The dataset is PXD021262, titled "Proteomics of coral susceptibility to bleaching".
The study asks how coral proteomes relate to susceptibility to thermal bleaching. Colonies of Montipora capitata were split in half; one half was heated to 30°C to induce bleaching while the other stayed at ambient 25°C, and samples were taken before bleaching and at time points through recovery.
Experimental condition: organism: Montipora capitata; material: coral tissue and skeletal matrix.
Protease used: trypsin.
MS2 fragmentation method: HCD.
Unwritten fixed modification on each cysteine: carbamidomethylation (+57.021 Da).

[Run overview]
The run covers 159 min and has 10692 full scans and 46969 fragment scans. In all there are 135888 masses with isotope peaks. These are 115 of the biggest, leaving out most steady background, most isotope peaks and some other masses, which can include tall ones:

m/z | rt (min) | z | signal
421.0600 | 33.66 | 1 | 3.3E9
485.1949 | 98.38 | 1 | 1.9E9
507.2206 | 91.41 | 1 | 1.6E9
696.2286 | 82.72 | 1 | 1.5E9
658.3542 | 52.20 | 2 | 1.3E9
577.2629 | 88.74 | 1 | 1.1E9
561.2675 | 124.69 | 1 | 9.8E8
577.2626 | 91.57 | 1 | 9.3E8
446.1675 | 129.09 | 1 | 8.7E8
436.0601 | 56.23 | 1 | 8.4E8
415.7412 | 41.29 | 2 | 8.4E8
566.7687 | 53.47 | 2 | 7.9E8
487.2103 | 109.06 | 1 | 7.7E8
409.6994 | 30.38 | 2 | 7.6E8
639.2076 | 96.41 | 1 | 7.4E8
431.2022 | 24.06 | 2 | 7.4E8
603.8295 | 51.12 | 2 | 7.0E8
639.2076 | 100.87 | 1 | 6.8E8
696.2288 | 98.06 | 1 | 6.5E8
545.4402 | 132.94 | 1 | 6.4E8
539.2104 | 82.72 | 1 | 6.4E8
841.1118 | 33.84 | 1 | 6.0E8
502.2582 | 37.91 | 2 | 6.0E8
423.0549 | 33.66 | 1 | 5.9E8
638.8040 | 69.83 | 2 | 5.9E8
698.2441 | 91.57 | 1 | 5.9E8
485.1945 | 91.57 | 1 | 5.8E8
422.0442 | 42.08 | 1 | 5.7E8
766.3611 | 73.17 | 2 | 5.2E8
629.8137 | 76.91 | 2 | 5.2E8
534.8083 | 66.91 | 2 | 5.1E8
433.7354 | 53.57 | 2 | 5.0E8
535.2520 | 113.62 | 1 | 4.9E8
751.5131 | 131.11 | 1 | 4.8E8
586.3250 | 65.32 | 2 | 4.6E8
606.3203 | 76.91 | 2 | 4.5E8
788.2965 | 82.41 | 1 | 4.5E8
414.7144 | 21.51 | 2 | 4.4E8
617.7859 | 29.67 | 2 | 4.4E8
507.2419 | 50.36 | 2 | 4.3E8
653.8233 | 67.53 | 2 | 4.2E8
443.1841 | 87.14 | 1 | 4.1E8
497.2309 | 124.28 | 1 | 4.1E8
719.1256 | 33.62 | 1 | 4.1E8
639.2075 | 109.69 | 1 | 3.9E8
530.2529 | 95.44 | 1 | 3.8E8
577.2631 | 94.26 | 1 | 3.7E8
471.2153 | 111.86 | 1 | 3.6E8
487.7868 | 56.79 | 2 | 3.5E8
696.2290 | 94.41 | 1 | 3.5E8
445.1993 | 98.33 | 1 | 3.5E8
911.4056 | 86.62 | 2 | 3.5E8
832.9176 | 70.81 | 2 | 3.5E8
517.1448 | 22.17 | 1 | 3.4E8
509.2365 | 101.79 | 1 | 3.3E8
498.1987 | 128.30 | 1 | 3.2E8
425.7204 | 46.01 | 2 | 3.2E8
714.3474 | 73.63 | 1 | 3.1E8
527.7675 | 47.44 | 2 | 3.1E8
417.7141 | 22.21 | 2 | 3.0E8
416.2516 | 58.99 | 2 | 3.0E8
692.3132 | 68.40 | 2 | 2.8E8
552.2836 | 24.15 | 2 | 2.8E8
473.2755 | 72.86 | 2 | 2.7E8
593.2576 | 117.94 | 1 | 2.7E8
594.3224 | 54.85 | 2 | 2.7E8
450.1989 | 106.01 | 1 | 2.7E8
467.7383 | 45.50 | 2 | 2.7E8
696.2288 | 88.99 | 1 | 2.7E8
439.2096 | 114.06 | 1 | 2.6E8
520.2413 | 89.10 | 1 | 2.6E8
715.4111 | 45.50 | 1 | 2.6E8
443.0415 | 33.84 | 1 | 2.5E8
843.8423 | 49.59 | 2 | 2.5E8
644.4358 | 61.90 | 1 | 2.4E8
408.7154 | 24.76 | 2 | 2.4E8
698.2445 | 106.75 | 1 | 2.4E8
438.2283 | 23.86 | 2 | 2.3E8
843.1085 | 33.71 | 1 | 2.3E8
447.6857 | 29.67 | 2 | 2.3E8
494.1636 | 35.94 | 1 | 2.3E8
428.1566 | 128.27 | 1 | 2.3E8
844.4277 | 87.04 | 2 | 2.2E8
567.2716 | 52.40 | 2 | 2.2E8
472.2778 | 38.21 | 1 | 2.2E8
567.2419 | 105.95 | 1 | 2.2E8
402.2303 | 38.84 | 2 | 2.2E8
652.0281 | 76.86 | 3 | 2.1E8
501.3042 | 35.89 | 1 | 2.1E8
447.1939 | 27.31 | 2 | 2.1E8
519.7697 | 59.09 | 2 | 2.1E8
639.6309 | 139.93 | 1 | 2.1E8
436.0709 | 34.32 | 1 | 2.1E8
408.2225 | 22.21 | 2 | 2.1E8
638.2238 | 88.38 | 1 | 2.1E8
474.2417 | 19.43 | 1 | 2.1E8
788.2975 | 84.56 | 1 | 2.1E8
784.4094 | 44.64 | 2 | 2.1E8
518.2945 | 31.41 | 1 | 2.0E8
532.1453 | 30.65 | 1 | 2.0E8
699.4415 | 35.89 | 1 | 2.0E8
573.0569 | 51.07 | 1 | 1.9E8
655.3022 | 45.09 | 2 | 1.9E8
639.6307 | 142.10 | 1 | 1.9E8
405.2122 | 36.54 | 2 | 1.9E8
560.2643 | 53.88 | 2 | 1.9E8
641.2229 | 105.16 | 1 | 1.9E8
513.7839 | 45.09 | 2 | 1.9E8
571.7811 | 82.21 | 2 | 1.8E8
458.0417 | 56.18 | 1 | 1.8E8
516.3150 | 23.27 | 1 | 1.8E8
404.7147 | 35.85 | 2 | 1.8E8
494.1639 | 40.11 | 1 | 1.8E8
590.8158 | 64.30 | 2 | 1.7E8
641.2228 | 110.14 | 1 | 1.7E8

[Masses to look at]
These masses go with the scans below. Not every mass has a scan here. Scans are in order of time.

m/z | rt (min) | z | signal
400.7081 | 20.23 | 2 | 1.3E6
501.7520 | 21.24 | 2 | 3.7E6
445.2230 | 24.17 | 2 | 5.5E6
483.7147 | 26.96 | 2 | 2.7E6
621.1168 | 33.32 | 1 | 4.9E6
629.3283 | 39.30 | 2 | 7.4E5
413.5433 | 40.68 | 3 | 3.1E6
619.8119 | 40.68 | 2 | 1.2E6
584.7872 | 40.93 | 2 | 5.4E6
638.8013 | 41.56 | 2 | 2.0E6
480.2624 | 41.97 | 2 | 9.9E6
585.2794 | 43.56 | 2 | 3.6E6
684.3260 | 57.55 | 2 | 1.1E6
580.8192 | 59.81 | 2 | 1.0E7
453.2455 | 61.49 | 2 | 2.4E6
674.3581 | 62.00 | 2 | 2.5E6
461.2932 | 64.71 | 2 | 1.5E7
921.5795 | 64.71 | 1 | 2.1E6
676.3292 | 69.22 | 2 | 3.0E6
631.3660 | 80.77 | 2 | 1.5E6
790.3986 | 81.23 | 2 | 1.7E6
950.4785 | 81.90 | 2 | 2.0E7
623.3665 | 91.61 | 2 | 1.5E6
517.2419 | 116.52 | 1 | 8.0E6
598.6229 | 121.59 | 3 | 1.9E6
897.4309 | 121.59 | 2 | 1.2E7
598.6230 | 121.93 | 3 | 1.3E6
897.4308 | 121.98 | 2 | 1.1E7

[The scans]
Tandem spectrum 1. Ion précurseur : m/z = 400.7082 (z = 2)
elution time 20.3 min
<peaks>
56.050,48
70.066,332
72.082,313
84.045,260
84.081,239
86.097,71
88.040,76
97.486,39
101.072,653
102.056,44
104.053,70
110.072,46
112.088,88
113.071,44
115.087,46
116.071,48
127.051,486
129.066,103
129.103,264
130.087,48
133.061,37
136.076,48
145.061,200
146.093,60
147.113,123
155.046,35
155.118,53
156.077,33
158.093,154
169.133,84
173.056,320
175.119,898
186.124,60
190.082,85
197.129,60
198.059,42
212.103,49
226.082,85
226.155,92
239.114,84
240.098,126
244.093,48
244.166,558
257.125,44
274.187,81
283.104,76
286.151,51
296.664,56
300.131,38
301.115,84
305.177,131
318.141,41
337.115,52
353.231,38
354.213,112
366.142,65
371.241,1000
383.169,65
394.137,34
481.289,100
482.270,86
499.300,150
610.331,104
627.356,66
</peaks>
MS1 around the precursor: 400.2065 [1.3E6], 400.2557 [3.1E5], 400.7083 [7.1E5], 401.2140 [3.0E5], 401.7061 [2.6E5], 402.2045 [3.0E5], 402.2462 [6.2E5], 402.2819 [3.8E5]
Peaks accounted for: [(175.119, "y1"), (274.187, "y2"), (371.241, "y3"), (499.300, "y4"), (627.356, "y5"), (173.056, "b2"), (301.115, "b3"), (158.093, "y1-NH3"), (353.231, "y3-H2O"), (354.213, "y3-NH3"), (481.289, "y4-H2O"), (482.270, "y4-NH3"), (610.331, "y5-NH3"), (155.046, "b2-H2O"), (283.104, "b3-H2O"), (145.061, "a2"), (169.133, "internal PV-CO"), (197.129, "internal PV"), (244.093, "internal DQ"), (257.125, "internal QQ"), (70.066, "immonium P"), (72.082, "immonium V"), (84.045, "immonium Q-NH3"), (88.040, "immonium D"), (101.072, "immonium Q"), (112.088, "immonium R-NH3")]
Peptide: GDQQPVR selected as M+1
Conf.: high, 99%

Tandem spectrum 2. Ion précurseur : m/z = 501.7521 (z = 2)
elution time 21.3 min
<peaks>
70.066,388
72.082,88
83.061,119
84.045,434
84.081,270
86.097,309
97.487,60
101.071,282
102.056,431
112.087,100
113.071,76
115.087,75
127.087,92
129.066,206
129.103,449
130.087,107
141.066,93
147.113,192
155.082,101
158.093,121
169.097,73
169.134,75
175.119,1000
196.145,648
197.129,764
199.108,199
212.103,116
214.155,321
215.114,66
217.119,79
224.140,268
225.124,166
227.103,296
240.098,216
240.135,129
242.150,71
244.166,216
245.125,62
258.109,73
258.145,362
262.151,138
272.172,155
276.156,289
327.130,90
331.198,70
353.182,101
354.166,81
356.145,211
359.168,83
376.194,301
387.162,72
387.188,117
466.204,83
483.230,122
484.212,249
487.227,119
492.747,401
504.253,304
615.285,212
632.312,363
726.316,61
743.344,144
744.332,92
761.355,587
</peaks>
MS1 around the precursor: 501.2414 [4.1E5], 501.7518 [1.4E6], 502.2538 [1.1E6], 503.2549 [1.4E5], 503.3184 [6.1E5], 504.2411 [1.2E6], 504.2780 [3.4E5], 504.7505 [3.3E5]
Peaks accounted for: [(175.119, "y1"), (262.151, "y2"), (376.194, "y3"), (504.253, "y4"), (632.312, "y5"), (761.355, "y6"), (242.150, "b2"), (158.093, "y1-NH3"), (245.125, "y2-NH3"), (359.168, "y3-NH3"), (487.227, "y4-NH3"), (615.285, "y5-NH3"), (743.344, "y6-H2O"), (744.332, "y6-NH3"), (224.140, "b2-H2O"), (225.124, "b2-NH3"), (353.182, "b3-H2O"), (354.166, "b3-NH3"), (101.071, "a1"), (214.155, "a2"), (492.747, "precursor-H2O^2"), (240.098, "internal EQ-H2O"), (258.109, "internal EQ"), (84.045, "immonium E-H2O"), (86.097, "immonium L/I"), (102.056, "immonium E"), (112.087, "immonium R-NH3")]
Peptide: QLEQQNSR
Conf.: high, 99%

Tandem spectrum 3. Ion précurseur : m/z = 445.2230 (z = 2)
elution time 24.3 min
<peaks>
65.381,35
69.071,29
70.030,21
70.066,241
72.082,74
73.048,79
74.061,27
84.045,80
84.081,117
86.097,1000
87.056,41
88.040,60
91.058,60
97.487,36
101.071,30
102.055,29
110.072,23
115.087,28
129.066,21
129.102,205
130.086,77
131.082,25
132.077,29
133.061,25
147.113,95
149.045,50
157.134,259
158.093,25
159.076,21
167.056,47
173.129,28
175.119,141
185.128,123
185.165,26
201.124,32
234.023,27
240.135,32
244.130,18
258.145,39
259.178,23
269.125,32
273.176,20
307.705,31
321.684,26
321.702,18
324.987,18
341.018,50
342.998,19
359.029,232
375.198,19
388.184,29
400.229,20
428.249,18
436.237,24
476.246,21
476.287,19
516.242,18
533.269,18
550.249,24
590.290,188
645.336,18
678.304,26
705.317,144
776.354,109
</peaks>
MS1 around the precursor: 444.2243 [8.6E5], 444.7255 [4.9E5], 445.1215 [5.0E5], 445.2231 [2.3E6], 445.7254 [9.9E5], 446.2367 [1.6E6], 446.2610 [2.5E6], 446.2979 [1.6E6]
Peaks accounted for: [(175.119, "y1"), (375.198, "y3"), (476.246, "y4"), (533.269, "y5"), (590.290, "y6"), (705.317, "y7"), (776.354, "y8"), (185.128, "b2"), (158.093, "y1-NH3"), (516.242, "y5-NH3"), (157.134, "a2"), (131.082, "internal GT-CO"), (159.076, "internal GT"), (74.061, "immonium T"), (84.045, "immonium E-H2O"), (86.097, "immonium L/I"), (88.040, "immonium D"), (102.055, "immonium E")]
Peptide: IADGGTAER
Conf.: high, 99%

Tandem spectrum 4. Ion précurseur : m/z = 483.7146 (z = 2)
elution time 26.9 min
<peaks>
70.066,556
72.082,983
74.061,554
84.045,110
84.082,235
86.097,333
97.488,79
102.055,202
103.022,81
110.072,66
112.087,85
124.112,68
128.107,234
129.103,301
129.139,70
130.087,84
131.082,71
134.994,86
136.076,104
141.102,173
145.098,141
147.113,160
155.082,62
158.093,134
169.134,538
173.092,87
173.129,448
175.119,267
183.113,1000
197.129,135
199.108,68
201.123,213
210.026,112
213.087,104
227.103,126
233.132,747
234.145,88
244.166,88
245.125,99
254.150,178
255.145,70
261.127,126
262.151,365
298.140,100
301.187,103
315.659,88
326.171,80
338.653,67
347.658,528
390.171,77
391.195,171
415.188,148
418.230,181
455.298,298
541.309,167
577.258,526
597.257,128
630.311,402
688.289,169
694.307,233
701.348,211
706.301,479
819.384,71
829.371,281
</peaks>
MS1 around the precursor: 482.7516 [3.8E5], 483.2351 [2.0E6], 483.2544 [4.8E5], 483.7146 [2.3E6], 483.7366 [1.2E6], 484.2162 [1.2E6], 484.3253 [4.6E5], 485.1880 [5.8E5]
Peaks accounted for: [(175.119, "y1"), (262.151, "y2"), (391.195, "y3"), (577.258, "y5"), (706.301, "y6"), (819.384, "y7"), (261.127, "b2"), (390.171, "b3"), (158.093, "y1-NH3"), (245.125, "y2-NH3"), (688.289, "y6-H2O"), (197.129, "b2-CH4SO"), (326.171, "b3-CH4SO"), (233.132, "a2"), (84.045, "immonium E-H2O"), (86.097, "immonium L/I"), (102.055, "immonium E"), (112.087, "immonium R-NH3")]
Peptide: M(ox)LEGEESR
Conf.: medium, 65%
Next best: LM(ox)EGEESR - very low, 30%
Different peptides fit this precursor.

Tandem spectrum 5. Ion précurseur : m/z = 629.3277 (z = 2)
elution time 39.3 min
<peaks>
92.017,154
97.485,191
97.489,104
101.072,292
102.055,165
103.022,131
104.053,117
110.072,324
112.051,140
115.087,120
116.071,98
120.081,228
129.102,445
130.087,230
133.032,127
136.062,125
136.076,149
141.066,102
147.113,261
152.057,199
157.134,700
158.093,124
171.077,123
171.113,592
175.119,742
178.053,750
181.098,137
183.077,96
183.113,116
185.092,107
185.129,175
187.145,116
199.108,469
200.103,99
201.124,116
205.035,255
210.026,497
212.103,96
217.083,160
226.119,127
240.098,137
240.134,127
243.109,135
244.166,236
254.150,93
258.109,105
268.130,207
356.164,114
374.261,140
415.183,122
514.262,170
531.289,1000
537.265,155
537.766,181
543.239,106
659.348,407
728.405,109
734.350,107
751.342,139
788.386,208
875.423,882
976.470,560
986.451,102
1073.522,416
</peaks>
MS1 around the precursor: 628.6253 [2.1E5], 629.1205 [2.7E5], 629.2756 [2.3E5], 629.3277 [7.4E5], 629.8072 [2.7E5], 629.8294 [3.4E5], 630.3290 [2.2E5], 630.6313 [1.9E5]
Peaks accounted for: [(175.119, "y1"), (531.289, "y5"), (659.348, "y6"), (788.386, "y7"), (875.423, "y8"), (976.470, "y9"), (1073.522, "y10"), (537.265, "y10^2"), (185.129, "b2"), (158.093, "y1-NH3"), (514.262, "y5-NH3"), (157.134, "a2"), (415.183, "internal PTSE"), (543.239, "internal PTSEQ"), (101.072, "immonium Q"), (102.055, "immonium E"), (537.766, "y10^2 iso1")]
Peptide: ALPTSEQPSTAR
Conf.: high, 99%

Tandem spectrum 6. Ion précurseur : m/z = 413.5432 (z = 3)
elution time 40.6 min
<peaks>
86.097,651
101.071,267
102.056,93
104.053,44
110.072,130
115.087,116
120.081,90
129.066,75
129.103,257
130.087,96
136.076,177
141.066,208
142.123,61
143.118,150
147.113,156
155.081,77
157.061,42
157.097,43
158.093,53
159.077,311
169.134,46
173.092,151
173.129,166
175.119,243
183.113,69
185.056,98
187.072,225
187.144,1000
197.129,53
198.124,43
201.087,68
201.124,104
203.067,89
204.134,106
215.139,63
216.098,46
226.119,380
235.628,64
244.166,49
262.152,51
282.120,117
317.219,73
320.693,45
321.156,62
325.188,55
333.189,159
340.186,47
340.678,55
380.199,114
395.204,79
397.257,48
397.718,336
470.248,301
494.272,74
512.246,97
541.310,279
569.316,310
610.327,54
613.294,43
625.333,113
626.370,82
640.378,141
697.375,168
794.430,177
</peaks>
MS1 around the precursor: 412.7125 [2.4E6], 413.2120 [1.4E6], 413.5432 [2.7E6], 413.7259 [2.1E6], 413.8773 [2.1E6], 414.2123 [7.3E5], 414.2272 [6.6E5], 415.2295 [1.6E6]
Peaks accounted for: [(175.119, "y1"), (262.152, "y2"), (333.189, "y3"), (470.248, "y4"), (235.628, "y4^2"), (569.316, "y5"), (697.375, "y6"), (794.430, "y7"), (397.718, "y7^2"), (215.139, "b2"), (158.093, "y1-NH3"), (340.186, "y6-H2O^2"), (340.678, "y6-NH3^2"), (197.129, "b2-H2O"), (187.144, "a2"), (141.066, "internal AS-H2O"), (159.077, "internal AS"), (198.124, "internal PQ-CO"), (226.119, "internal PQ"), (325.188, "internal PQV"), (395.204, "internal VHAS"), (86.097, "immonium L/I"), (101.071, "immonium Q"), (110.072, "immonium H")]
Peptide: TLDDPQVHASR
Conf.: high, 99%

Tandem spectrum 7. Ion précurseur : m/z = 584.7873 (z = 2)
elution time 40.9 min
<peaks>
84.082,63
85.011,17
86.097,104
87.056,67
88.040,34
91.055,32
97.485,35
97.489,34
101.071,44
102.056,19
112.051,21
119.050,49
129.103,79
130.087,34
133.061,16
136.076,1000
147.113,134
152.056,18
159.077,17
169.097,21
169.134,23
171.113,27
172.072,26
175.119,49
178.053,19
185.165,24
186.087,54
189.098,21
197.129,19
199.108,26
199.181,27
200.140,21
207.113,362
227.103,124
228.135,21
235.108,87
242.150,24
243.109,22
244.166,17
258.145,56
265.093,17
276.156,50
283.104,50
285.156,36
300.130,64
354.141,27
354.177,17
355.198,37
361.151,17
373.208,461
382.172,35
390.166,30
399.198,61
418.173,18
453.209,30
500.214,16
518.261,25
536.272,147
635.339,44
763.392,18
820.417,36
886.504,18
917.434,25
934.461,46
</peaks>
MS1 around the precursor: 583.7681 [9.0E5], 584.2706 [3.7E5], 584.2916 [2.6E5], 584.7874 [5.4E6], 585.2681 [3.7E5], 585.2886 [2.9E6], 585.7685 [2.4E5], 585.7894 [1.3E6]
Peaks accounted for: [(147.113, "y1"), (276.156, "y2"), (373.208, "y3"), (536.272, "y4"), (635.339, "y5"), (763.392, "y6"), (820.417, "y7"), (934.461, "y8"), (235.108, "b2"), (129.103, "y1-H2O"), (130.087, "y1-NH3"), (258.145, "y2-H2O"), (355.198, "y3-H2O"), (518.261, "y4-H2O"), (917.434, "y8-NH3"), (207.113, "a2"), (172.072, "internal NG"), (186.087, "internal AN"), (199.108, "internal PE-CO"), (200.140, "internal QV-CO"), (227.103, "internal PE"), (228.135, "internal QV"), (243.109, "internal ANG"), (285.156, "internal GQV"), (300.130, "internal NGQ"), (390.166, "internal YPE"), (399.198, "internal NGQV"), (84.082, "immonium K-NH3"), (87.056, "immonium N"), (101.071, "immonium Q"), (102.056, "immonium E"), (136.076, "immonium Y")]
Peptide: YANGQVYPEK
Conf.: high, 99%

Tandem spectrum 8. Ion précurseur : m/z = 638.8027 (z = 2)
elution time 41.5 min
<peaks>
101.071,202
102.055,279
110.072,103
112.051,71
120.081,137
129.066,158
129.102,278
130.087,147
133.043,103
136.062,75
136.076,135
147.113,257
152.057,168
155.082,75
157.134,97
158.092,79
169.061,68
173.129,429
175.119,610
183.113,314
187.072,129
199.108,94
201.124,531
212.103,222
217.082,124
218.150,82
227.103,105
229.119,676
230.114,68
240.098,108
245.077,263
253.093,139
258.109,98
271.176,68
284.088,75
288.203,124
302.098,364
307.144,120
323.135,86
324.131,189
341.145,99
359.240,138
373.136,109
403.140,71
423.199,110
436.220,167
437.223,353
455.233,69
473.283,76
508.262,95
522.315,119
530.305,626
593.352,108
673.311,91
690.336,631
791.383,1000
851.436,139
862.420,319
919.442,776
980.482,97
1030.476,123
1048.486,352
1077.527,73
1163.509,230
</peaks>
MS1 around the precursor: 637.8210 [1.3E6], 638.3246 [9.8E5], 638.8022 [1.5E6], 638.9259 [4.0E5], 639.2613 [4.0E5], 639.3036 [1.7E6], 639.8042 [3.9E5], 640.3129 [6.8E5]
Peaks accounted for: [(175.119, "y1"), (288.203, "y2"), (359.240, "y3"), (473.283, "y4"), (530.305, "y5"), (690.336, "y6"), (791.383, "y7"), (862.420, "y8"), (919.442, "y9"), (1048.486, "y10"), (1163.509, "y11"), (229.119, "b2"), (158.092, "y1-NH3"), (271.176, "y2-NH3"), (673.311, "y6-NH3"), (423.199, "y8-NH3^2"), (1030.476, "y10-H2O"), (201.124, "a2"), (101.071, "internal GA-CO"), (129.066, "internal GA"), (169.061, "internal EG-H2O"), (187.072, "internal EG"), (212.103, "internal GAT-H2O"), (217.082, "internal DE-CO"), (230.114, "internal GAT"), (240.098, "internal EGA-H2O"), (245.077, "internal DE"), (258.109, "internal EGA"), (284.088, "internal DEG-H2O"), (302.098, "internal DEG"), (373.136, "internal DEGA"), (403.140, "internal CGNA"), (102.055, "immonium E"), (133.043, "immonium C(cam)")]
Peptide: LDEGATCGNAIR
Conf.: high, 99%

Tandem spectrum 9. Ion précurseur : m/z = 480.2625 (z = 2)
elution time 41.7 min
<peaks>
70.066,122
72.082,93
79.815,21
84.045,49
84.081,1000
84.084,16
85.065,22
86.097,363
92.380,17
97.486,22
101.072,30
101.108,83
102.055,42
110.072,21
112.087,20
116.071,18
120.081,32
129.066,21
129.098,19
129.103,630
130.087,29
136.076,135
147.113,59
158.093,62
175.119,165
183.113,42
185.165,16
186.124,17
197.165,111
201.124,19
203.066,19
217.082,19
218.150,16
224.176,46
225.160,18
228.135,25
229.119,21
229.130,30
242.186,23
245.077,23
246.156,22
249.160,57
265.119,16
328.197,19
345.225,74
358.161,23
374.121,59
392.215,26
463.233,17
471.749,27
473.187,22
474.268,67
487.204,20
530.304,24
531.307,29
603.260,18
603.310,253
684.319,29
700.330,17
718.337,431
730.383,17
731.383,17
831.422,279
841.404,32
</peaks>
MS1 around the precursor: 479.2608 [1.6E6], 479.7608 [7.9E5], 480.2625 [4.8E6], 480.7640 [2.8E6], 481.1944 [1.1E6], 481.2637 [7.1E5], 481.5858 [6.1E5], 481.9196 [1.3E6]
Peaks accounted for: [(175.119, "y1"), (246.156, "y2"), (345.225, "y3"), (474.268, "y4"), (603.310, "y5"), (718.337, "y6"), (831.422, "y7"), (242.186, "b2"), (158.093, "y1-NH3"), (229.130, "y2-NH3"), (328.197, "y3-NH3"), (700.330, "y6-H2O"), (224.176, "b2-H2O"), (225.160, "b2-NH3"), (101.108, "a1"), (471.749, "precursor-NH3^2"), (201.124, "internal LD-CO"), (217.082, "internal DE-CO"), (229.119, "internal LD"), (245.077, "internal DE"), (358.161, "internal LDE"), (374.121, "internal DEE"), (473.187, "internal DEEV"), (487.204, "internal LDEE"), (72.082, "immonium V"), (84.045, "immonium E-H2O"), (84.081, "immonium K-NH3"), (86.097, "immonium L/I"), (102.055, "immonium E"), (112.087, "immonium R-NH3")]
Peptide: KLDEEVAR
Conf.: high, 99%

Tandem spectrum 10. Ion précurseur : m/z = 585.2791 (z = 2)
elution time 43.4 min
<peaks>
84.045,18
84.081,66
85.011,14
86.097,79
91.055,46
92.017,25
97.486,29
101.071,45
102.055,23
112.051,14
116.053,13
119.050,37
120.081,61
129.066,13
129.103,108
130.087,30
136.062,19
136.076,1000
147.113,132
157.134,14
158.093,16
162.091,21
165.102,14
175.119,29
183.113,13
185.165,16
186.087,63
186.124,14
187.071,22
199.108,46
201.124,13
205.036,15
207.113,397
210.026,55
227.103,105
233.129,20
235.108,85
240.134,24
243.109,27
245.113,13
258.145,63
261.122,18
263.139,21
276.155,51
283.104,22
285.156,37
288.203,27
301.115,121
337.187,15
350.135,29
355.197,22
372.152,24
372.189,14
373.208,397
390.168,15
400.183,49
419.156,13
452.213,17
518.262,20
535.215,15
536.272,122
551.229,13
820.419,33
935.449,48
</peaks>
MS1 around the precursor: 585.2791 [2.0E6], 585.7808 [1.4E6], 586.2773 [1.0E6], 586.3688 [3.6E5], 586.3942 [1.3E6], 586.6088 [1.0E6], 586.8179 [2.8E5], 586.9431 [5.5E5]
Compared with scan 7, the neutral mass is about 0.98 Da heavier. Shared peaks include scan 7's b2, y1, y2, y3, y4 and y7. Shifted by that mass: scan 7's y8 to 935.449.
Peaks accounted for: [(147.113, "y1"), (276.155, "y2"), (373.208, "y3"), (536.272, "y4"), (820.419, "y7"), (935.449, "y8"), (235.108, "b2"), (350.135, "b3"), (535.215, "b5"), (129.103, "y1-H2O"), (130.087, "y1-NH3"), (258.145, "y2-H2O"), (355.197, "y3-H2O"), (518.262, "y4-H2O"), (207.113, "a2"), (158.093, "internal GQ-CO"), (186.087, "internal GQ"), (187.071, "internal AN(deam)"), (199.108, "internal PE-CO"), (227.103, "internal PE"), (233.129, "internal YP-CO"), (261.122, "internal YP"), (263.139, "internal VY"), (285.156, "internal GQV"), (301.115, "internal N(deam)GQ"), (372.152, "internal AN(deam)GQ"), (390.168, "internal YPE"), (400.183, "internal N(deam)GQV"), (84.045, "immonium E-H2O"), (84.081, "immonium K-NH3"), (101.071, "immonium Q"), (102.055, "immonium E"), (136.076, "immonium Y")]
Peptide: YAN(deam)GQVYPEK
Conf.: high, 99%

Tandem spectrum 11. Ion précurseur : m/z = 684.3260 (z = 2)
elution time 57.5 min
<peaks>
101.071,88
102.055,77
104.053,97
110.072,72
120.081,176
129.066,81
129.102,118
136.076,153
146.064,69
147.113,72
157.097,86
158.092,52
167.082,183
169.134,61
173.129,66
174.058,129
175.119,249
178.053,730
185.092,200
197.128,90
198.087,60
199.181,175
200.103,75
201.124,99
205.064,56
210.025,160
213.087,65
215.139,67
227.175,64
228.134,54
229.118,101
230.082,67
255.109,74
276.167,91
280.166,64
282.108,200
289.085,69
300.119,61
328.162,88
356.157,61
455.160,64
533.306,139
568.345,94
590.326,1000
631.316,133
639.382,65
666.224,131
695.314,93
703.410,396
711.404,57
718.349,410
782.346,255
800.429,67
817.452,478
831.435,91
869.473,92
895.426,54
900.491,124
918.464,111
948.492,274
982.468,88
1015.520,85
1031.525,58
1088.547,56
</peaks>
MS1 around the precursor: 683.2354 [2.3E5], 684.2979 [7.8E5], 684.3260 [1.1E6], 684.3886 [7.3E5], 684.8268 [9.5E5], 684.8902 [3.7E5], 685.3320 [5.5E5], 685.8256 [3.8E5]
Peaks accounted for: [(175.119, "y1"), (276.167, "y2"), (533.306, "y5"), (590.326, "y6"), (703.410, "y7"), (817.452, "y8"), (948.492, "y9"), (158.092, "y1-NH3"), (800.429, "y8-NH3"), (1031.525, "y10-CH4SO"), (1088.547, "y11-CH4SO"), (198.087, "b2-H2O"), (255.109, "b3-H2O"), (356.157, "b4-CH4SO"), (101.071, "a1"), (228.134, "internal LGG"), (104.053, "immonium M")]
Peptide: QSGM(ox)MNLGGSLTR
Conf.: high, 98%

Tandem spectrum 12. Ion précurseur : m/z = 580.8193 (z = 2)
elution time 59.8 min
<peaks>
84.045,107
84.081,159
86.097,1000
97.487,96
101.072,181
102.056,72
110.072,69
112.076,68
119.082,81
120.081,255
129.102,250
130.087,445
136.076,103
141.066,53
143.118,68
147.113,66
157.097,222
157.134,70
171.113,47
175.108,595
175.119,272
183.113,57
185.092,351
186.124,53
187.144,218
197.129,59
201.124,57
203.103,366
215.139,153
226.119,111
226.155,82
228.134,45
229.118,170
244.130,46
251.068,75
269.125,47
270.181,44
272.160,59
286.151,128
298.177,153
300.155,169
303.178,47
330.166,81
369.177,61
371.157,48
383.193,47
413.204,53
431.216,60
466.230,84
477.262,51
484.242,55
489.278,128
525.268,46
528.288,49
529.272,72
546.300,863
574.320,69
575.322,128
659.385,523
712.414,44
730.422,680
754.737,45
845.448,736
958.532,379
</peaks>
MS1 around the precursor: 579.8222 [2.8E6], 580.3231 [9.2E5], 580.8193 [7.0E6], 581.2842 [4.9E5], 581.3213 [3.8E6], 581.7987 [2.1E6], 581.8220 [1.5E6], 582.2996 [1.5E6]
Peaks accounted for: [(175.119, "y1"), (303.178, "y2"), (489.278, "y4"), (546.300, "y5"), (659.385, "y6"), (730.422, "y7"), (845.448, "y8"), (958.532, "y9"), (203.103, "b2"), (431.216, "b4"), (286.151, "y2-NH3"), (528.288, "y5-H2O"), (529.272, "y5-NH3"), (712.414, "y7-H2O"), (185.092, "b2-H2O"), (298.177, "b3-H2O"), (413.204, "b4-H2O"), (484.242, "b5-H2O"), (175.108, "a2"), (143.118, "internal LG-CO"), (171.113, "internal LG"), (187.144, "internal TL-CO"), (197.129, "internal TL-H2O"), (201.124, "internal LD-CO"), (215.139, "internal TL"), (226.119, "internal GSV-H2O"), (228.134, "internal VQ"), (229.118, "internal LD"), (244.130, "internal GSV"), (300.155, "internal LDA"), (330.166, "internal TLD"), (84.045, "immonium Q-NH3"), (86.097, "immonium L/I"), (101.072, "immonium Q")]
Peptide: TTLDALGSVQR
Conf.: high, 99%

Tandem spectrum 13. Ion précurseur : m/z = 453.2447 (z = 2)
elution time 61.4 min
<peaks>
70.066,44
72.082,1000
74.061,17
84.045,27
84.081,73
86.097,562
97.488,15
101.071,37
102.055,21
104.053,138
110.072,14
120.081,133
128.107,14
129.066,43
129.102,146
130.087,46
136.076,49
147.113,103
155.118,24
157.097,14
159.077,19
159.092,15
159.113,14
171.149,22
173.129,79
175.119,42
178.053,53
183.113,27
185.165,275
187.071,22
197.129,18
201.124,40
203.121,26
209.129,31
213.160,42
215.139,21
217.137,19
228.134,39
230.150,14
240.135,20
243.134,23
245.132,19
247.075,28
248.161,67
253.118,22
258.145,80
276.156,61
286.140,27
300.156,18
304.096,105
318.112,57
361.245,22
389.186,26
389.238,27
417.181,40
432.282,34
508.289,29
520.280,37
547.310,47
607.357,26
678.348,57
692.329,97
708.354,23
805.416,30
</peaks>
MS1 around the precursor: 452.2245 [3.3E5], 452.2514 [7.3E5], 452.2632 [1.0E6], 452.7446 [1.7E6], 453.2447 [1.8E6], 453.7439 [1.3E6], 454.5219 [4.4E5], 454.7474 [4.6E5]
Peaks accounted for: [(147.113, "y1"), (248.161, "y2"), (361.245, "y3"), (432.282, "y4"), (547.310, "y5"), (678.348, "y6"), (129.066, "b2"), (228.134, "b3"), (129.102, "y1-H2O"), (130.087, "y1-NH3"), (230.150, "y2-H2O"), (101.071, "a2"), (157.097, "internal GV"), (159.077, "internal DA-CO"), (187.071, "internal DA"), (197.129, "internal LT-H2O"), (215.139, "internal LT"), (247.075, "internal MD"), (300.156, "internal DAL"), (318.112, "internal MDA"), (417.181, "internal VMDA"), (72.082, "immonium V"), (74.061, "immonium T"), (84.081, "immonium K-NH3"), (86.097, "immonium L/I"), (104.053, "immonium M")]
Peptide: AGVMDALTK
Conf.: high, 99%

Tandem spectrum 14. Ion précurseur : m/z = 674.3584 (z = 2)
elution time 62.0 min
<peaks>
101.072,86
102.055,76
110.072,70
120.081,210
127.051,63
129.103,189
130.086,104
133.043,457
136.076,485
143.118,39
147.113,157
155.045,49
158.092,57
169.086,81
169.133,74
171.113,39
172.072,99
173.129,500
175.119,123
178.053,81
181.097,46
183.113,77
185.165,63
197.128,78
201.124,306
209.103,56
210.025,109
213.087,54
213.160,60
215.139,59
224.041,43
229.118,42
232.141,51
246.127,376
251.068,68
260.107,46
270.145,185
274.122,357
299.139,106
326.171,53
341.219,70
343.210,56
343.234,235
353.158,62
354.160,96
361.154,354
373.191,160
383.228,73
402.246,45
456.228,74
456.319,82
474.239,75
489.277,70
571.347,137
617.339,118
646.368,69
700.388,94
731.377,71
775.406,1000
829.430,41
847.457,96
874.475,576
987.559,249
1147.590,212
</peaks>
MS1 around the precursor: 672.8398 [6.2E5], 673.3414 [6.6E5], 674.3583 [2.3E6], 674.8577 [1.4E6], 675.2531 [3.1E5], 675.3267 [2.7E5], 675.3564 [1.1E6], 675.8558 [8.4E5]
Peaks accounted for: [(175.119, "y1"), (232.141, "y2"), (402.246, "y4"), (489.277, "y5"), (617.339, "y7"), (775.406, "y9"), (874.475, "y10"), (987.559, "y11"), (1147.590, "y12"), (201.124, "b2"), (361.154, "b3"), (474.239, "b4"), (731.377, "b7"), (158.092, "y1-NH3"), (183.113, "b2-H2O"), (456.228, "b4-H2O"), (173.129, "a2"), (143.118, "internal GL-CO"), (171.113, "internal GL"), (185.165, "internal LV-CO"), (213.160, "internal LV"), (246.127, "internal CL-CO"), (260.107, "internal VC"), (274.122, "internal CL"), (373.191, "internal VCL"), (133.043, "immonium C(cam)")]
Peptide: TVCLVTGGASGLGR
Conf.: high, 99%

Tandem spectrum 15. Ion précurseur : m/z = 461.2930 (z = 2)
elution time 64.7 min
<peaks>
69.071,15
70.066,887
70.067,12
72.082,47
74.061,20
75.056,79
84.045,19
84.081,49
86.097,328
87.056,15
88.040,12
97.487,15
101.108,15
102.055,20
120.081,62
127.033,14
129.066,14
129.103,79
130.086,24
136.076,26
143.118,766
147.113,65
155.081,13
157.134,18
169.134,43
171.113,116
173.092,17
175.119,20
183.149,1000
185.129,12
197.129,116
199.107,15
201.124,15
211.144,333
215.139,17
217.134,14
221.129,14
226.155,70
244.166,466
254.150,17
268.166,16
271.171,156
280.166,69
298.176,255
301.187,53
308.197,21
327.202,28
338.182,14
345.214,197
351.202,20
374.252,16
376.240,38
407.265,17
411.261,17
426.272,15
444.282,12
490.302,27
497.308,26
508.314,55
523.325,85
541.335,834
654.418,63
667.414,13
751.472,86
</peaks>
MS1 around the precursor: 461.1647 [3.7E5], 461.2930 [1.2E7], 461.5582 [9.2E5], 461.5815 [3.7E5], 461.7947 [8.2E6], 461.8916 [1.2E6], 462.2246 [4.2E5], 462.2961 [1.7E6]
Peaks accounted for: [(147.113, "y1"), (244.166, "y2"), (345.214, "y3"), (444.282, "y4"), (541.335, "y5"), (271.171, "y5^2"), (654.418, "y6"), (751.472, "y7"), (376.240, "y7^2"), (171.113, "b2"), (268.166, "b3"), (129.103, "y1-H2O"), (130.086, "y1-NH3"), (226.155, "y2-H2O"), (327.202, "y3-H2O"), (426.272, "y4-H2O"), (523.325, "y5-H2O"), (143.118, "a2"), (169.134, "internal PV-CO"), (183.149, "internal IP-CO"), (197.129, "internal PV"), (199.107, "internal TP"), (201.124, "internal VT"), (211.144, "internal IP"), (280.166, "internal PVT-H2O"), (298.176, "internal PVT"), (308.197, "internal PLP"), (407.265, "internal PLPV"), (411.261, "internal LPVT"), (508.314, "internal PLPVT"), (70.066, "immonium P"), (72.082, "immonium V"), (74.061, "immonium T"), (84.081, "immonium K-NH3"), (86.097, "immonium L/I"), (101.108, "immonium K")]
Peptide: GIPLPVTPK
Conf.: high, 99%

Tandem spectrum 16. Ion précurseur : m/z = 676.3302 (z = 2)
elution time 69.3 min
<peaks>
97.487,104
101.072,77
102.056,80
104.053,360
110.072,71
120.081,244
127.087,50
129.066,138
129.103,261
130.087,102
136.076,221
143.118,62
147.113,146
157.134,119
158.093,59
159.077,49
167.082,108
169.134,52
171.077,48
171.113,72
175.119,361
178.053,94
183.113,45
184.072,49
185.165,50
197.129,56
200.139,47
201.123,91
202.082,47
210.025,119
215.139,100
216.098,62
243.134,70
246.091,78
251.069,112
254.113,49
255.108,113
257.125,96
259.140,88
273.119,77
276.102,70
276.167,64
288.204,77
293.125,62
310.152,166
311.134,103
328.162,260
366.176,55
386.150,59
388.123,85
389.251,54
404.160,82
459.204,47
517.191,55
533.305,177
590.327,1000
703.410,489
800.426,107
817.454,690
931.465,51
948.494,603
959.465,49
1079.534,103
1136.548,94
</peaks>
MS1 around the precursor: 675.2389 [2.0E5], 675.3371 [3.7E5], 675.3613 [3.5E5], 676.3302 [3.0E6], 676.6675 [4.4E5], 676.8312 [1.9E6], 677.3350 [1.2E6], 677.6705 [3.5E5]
Relative to scan 11, the neutral mass is about 15.99 Da lighter. Shared peaks include that scan's y1, y2, y5, y6, y7, y8 and y9.
Peaks accounted for: [(175.119, "y1"), (276.167, "y2"), (389.251, "y3"), (533.305, "y5"), (590.327, "y6"), (703.410, "y7"), (817.454, "y8"), (948.494, "y9"), (1079.534, "y10"), (1136.548, "y11"), (216.098, "b2"), (273.119, "b3"), (404.160, "b4"), (158.093, "y1-NH3"), (259.140, "y2-NH3"), (800.426, "y8-NH3"), (931.465, "y9-NH3"), (255.108, "b3-H2O"), (386.150, "b4-H2O"), (517.191, "b5-H2O"), (101.072, "a1"), (143.118, "internal LG-CO"), (171.113, "internal LG"), (183.113, "internal SL-H2O"), (184.072, "internal GGS-H2O"), (197.129, "internal LT-H2O"), (201.123, "internal SL"), (202.082, "internal GGS"), (215.139, "internal LT"), (246.091, "internal MN"), (276.102, "internal SGM"), (104.053, "immonium M")]
Peptide: QSGMMNLGGSLTR
Conf.: high, 99%

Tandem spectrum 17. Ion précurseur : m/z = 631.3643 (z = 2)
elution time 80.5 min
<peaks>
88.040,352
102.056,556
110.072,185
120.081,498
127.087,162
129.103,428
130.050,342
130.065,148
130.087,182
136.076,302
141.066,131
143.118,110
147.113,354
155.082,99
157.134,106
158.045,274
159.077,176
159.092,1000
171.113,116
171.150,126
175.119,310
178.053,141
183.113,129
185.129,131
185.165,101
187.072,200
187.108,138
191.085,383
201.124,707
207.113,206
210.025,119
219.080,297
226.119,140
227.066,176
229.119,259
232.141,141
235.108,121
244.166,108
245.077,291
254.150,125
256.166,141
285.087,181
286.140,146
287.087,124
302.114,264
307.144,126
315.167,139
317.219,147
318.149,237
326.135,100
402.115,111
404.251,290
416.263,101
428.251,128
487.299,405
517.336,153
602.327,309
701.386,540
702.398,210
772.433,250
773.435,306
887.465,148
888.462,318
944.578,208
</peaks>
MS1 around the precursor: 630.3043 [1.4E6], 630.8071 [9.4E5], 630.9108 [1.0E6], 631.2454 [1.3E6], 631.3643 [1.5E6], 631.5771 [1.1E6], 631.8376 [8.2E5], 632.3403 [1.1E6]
Peaks accounted for: [(147.113, "y1"), (317.219, "y3"), (404.251, "y4"), (517.336, "y5"), (944.578, "y9"), (219.080, "b2"), (318.149, "b3"), (129.103, "y1-H2O"), (130.087, "y1-NH3"), (155.082, "b2-CH4SO"), (254.150, "b3-CH4SO"), (191.085, "a2")]
Peptide: M(ox)AVSNILISGLK
Conf.: high, 99%

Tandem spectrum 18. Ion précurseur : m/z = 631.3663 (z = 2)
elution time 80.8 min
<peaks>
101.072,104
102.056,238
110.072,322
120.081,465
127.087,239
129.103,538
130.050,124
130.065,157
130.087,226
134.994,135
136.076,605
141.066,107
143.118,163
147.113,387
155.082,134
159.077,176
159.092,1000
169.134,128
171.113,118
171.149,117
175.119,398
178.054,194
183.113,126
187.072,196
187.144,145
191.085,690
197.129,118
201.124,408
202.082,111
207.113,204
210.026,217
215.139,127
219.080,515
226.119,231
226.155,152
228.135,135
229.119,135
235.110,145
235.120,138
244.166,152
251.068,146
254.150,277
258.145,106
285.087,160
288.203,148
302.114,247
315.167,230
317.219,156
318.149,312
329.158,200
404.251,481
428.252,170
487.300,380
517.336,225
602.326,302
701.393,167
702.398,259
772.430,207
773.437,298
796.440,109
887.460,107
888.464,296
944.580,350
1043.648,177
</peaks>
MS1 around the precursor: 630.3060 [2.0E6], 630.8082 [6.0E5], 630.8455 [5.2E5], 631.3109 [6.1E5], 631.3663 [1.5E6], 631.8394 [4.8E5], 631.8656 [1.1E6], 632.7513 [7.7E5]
Same precursor as scan 17 and at about the same time. Shared peaks include scan 17's b2, b3, y1, y3, y4, y5 and y9.
Peaks accounted for: [(147.113, "y1"), (317.219, "y3"), (404.251, "y4"), (517.336, "y5"), (944.580, "y9"), (1043.648, "y10"), (219.080, "b2"), (318.149, "b3"), (129.103, "y1-H2O"), (130.087, "y1-NH3"), (155.082, "b2-CH4SO"), (254.150, "b3-CH4SO"), (191.085, "a2"), (258.145, "internal AVS"), (315.167, "internal SNI"), (428.252, "internal SNIL")]
Peptide: M(ox)AVSNILISGLK
Conf.: high, 99%

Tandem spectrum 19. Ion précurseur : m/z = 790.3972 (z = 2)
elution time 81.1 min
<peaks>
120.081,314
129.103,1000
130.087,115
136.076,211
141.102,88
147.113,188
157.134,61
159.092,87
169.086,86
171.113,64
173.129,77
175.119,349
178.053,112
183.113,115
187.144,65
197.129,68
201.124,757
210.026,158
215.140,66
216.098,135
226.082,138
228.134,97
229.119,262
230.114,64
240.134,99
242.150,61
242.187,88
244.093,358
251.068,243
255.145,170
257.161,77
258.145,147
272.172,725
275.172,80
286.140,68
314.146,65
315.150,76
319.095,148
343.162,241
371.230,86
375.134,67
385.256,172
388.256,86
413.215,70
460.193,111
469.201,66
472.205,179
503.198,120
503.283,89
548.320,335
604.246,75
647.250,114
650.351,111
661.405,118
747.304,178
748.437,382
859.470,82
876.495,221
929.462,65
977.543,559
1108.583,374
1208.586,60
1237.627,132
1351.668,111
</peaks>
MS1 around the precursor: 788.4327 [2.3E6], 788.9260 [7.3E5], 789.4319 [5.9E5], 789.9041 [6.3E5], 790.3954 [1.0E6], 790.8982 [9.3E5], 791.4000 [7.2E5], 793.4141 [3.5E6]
Peaks accounted for: [(175.119, "y1"), (272.172, "y2"), (385.256, "y3"), (548.320, "y4"), (661.405, "y5"), (748.437, "y6"), (876.495, "y7"), (977.543, "y8"), (1108.583, "y9"), (1237.627, "y10"), (1351.668, "y11"), (229.119, "b2"), (343.162, "b3"), (472.205, "b4"), (255.145, "y2-NH3"), (859.470, "y7-NH3"), (201.124, "a2"), (216.098, "internal QS"), (226.082, "internal NE-H2O"), (228.134, "internal IN"), (230.114, "internal TQ"), (244.093, "internal NE"), (375.134, "internal NEM"), (136.076, "immonium Y")]
Peptide: DINEMTQSIYIPR
Conf.: high, 99%

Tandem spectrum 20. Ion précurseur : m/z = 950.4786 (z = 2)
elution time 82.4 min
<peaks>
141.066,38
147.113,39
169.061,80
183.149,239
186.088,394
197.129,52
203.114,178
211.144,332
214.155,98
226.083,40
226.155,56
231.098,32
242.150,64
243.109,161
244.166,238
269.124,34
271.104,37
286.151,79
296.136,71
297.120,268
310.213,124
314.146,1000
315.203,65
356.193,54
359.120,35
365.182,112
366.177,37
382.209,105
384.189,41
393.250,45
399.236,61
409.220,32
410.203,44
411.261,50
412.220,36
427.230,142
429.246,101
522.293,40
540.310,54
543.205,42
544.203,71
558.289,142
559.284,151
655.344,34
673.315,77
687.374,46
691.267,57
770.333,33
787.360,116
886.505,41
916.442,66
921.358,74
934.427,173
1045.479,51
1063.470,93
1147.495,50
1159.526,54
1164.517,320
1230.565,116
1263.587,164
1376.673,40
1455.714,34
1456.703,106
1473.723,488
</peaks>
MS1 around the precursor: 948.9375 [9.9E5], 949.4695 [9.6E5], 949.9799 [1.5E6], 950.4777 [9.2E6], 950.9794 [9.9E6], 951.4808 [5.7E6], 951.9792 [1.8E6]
Peaks accounted for: [(147.113, "y1"), (244.166, "y2"), (315.203, "y3"), (429.246, "y4"), (558.289, "y5"), (673.315, "y6"), (787.360, "y7"), (934.427, "y8"), (1063.470, "y9"), (1164.517, "y10"), (1263.587, "y11"), (1376.673, "y12"), (1473.723, "y13"), (186.088, "b2"), (314.146, "b3"), (427.230, "b4"), (226.155, "y2-H2O"), (412.220, "y4-NH3"), (770.333, "y7-NH3"), (1147.495, "y10-NH3"), (1455.714, "y13-H2O"), (1456.703, "y13-NH3"), (169.061, "b2-NH3"), (296.136, "b3-H2O"), (297.120, "b3-NH3"), (409.220, "b4-H2O"), (410.203, "b4-NH3"), (286.151, "a3"), (399.236, "a4"), (183.149, "internal LP-CO"), (211.144, "internal LP"), (214.155, "internal QL-CO"), (231.098, "internal TE"), (242.150, "internal QL"), (243.109, "internal NQ"), (310.213, "internal PLV"), (356.193, "internal NQL"), (359.120, "internal NDE"), (411.261, "internal PLVT"), (687.374, "internal PLVTEF")]
Peptide: ANQLPLVTEFNDENAPK
Conf.: high, 99%

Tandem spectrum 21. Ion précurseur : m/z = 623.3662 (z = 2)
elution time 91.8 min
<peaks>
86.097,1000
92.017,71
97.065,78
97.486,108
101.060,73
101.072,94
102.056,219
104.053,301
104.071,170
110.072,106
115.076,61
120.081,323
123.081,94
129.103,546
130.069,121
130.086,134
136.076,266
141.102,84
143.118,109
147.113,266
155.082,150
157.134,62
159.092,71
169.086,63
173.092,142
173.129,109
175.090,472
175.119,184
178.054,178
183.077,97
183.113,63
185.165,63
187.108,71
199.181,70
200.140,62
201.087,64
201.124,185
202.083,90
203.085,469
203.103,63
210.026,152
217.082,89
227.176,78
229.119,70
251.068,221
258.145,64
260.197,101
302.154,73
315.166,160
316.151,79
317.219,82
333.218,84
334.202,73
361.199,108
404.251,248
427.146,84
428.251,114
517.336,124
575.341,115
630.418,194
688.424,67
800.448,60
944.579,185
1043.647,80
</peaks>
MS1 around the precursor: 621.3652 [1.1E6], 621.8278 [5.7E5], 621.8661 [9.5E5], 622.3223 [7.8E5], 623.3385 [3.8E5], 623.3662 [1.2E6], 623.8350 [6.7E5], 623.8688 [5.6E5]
Compared with scan 17, the neutral mass is about 16.00 Da lighter. The peaks in common include scan 17's y1, y3, y4, y5 and y9. Moved by the same mass: scan 17's b2 to 203.085, b3 to 302.154.
Peaks accounted for: [(147.113, "y1"), (260.197, "y2"), (317.219, "y3"), (404.251, "y4"), (517.336, "y5"), (630.418, "y6"), (944.579, "y9"), (1043.647, "y10"), (203.085, "b2"), (302.154, "b3"), (129.103, "y1-H2O"), (130.086, "y1-NH3"), (175.090, "a2"), (258.145, "internal AVS"), (315.166, "internal SNI"), (428.251, "internal SNIL"), (86.097, "immonium L/I"), (104.053, "immonium M")]
Peptide: MAVSNILISGLK
Conf.: high, 99%

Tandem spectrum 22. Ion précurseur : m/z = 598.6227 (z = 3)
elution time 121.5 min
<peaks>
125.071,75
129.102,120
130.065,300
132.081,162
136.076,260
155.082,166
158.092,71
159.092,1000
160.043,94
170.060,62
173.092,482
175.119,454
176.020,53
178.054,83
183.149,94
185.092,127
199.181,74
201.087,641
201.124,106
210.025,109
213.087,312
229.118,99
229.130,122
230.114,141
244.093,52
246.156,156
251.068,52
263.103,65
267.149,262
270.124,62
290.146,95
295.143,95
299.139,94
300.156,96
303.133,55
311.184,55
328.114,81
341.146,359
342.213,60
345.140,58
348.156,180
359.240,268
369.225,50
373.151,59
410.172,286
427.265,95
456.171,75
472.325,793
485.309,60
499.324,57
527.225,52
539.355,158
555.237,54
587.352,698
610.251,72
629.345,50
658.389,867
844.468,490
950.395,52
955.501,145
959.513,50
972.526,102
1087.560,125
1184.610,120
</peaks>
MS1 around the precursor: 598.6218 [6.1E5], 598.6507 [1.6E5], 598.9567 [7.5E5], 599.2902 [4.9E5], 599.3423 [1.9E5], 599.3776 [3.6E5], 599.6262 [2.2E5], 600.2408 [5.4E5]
Peaks accounted for: [(175.119, "y1"), (246.156, "y2"), (359.240, "y3"), (472.325, "y4"), (587.352, "y5"), (658.389, "y6"), (844.468, "y7"), (201.087, "b2"), (348.156, "b3"), (950.395, "b8"), (158.092, "y1-NH3"), (229.130, "y2-NH3"), (342.213, "y3-NH3"), (955.501, "y8-H2O"), (173.092, "a2"), (185.092, "internal PD-CO"), (201.124, "internal DL-CO"), (213.087, "internal PD"), (229.118, "internal DL"), (267.149, "internal FF-CO"), (295.143, "internal FF"), (300.156, "internal ADL"), (373.151, "internal WAD"), (456.171, "internal NPDE"), (159.092, "immonium W")]
Peptide: AEFFNPDEWADLIAR
Conf.: high, 99%

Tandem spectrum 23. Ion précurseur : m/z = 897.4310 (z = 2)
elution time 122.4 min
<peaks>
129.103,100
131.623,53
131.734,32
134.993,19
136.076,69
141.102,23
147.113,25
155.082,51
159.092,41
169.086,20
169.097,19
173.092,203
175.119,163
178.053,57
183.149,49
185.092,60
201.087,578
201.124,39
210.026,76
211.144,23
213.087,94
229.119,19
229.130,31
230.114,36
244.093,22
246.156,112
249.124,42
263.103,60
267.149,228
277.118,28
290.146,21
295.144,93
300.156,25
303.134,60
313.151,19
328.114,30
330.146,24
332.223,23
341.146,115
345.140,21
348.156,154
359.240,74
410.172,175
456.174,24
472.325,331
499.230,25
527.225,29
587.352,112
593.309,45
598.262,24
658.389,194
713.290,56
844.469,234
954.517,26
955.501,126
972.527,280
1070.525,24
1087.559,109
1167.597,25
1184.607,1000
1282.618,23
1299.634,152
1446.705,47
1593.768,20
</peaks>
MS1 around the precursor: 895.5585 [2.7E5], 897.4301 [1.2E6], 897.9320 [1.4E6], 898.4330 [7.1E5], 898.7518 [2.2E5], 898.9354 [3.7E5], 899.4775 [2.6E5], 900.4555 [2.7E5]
Same neutral mass as scan 22, in a different charge state. The peaks in common include scan 22's b3, y1, y2, y3, y4, y5, y6 and y7.
Peaks accounted for: [(175.119, "y1"), (246.156, "y2"), (359.240, "y3"), (472.325, "y4"), (587.352, "y5"), (658.389, "y6"), (844.469, "y7"), (1299.634, "y11"), (1446.705, "y12"), (1593.768, "y13"), (201.087, "b2"), (348.156, "b3"), (229.130, "y2-NH3"), (955.501, "y8-H2O"), (1070.525, "y9-H2O"), (1282.618, "y11-NH3"), (330.146, "b3-H2O"), (173.092, "a2"), (185.092, "internal PD-CO"), (201.124, "internal DL-CO"), (213.087, "internal PD"), (229.119, "internal DL"), (249.124, "internal EF-CO"), (267.149, "internal FF-CO"), (277.118, "internal EF"), (295.144, "internal FF"), (300.156, "internal ADL"), (456.174, "internal NPDE"), (159.092, "immonium W")]
Peptide: AEFFNPDEWADLIAR
Conf.: high, 99%

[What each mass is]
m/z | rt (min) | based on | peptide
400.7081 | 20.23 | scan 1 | GDQQPVR selected as M+1
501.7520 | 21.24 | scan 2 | QLEQQNSR
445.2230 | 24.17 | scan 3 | IADGGTAER
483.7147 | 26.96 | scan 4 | M(ox)LEGEESR (uncertain)
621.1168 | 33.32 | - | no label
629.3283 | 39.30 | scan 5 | ALPTSEQPSTAR
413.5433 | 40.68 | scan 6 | TLDDPQVHASR
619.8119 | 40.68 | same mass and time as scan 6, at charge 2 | TLDDPQVHASR
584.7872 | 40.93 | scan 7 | YANGQVYPEK
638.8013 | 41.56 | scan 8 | LDEGATCGNAIR
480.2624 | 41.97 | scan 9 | KLDEEVAR
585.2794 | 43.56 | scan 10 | YAN(deam)GQVYPEK
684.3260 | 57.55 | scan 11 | QSGM(ox)MNLGGSLTR
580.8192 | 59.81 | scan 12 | TTLDALGSVQR
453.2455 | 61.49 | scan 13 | AGVMDALTK
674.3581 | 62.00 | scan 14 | TVCLVTGGASGLGR
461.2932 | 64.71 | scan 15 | GIPLPVTPK
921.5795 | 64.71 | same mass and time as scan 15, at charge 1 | GIPLPVTPK
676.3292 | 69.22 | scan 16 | QSGMMNLGGSLTR
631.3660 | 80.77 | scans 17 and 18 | M(ox)AVSNILISGLK
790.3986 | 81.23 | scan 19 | DINEMTQSIYIPR
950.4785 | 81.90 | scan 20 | ANQLPLVTEFNDENAPK
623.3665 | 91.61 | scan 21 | MAVSNILISGLK
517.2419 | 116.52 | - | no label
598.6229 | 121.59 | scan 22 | AEFFNPDEWADLIAR
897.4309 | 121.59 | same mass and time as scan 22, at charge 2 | AEFFNPDEWADLIAR
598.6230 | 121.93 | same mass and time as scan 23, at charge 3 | AEFFNPDEWADLIAR
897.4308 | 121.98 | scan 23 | AEFFNPDEWADLIAR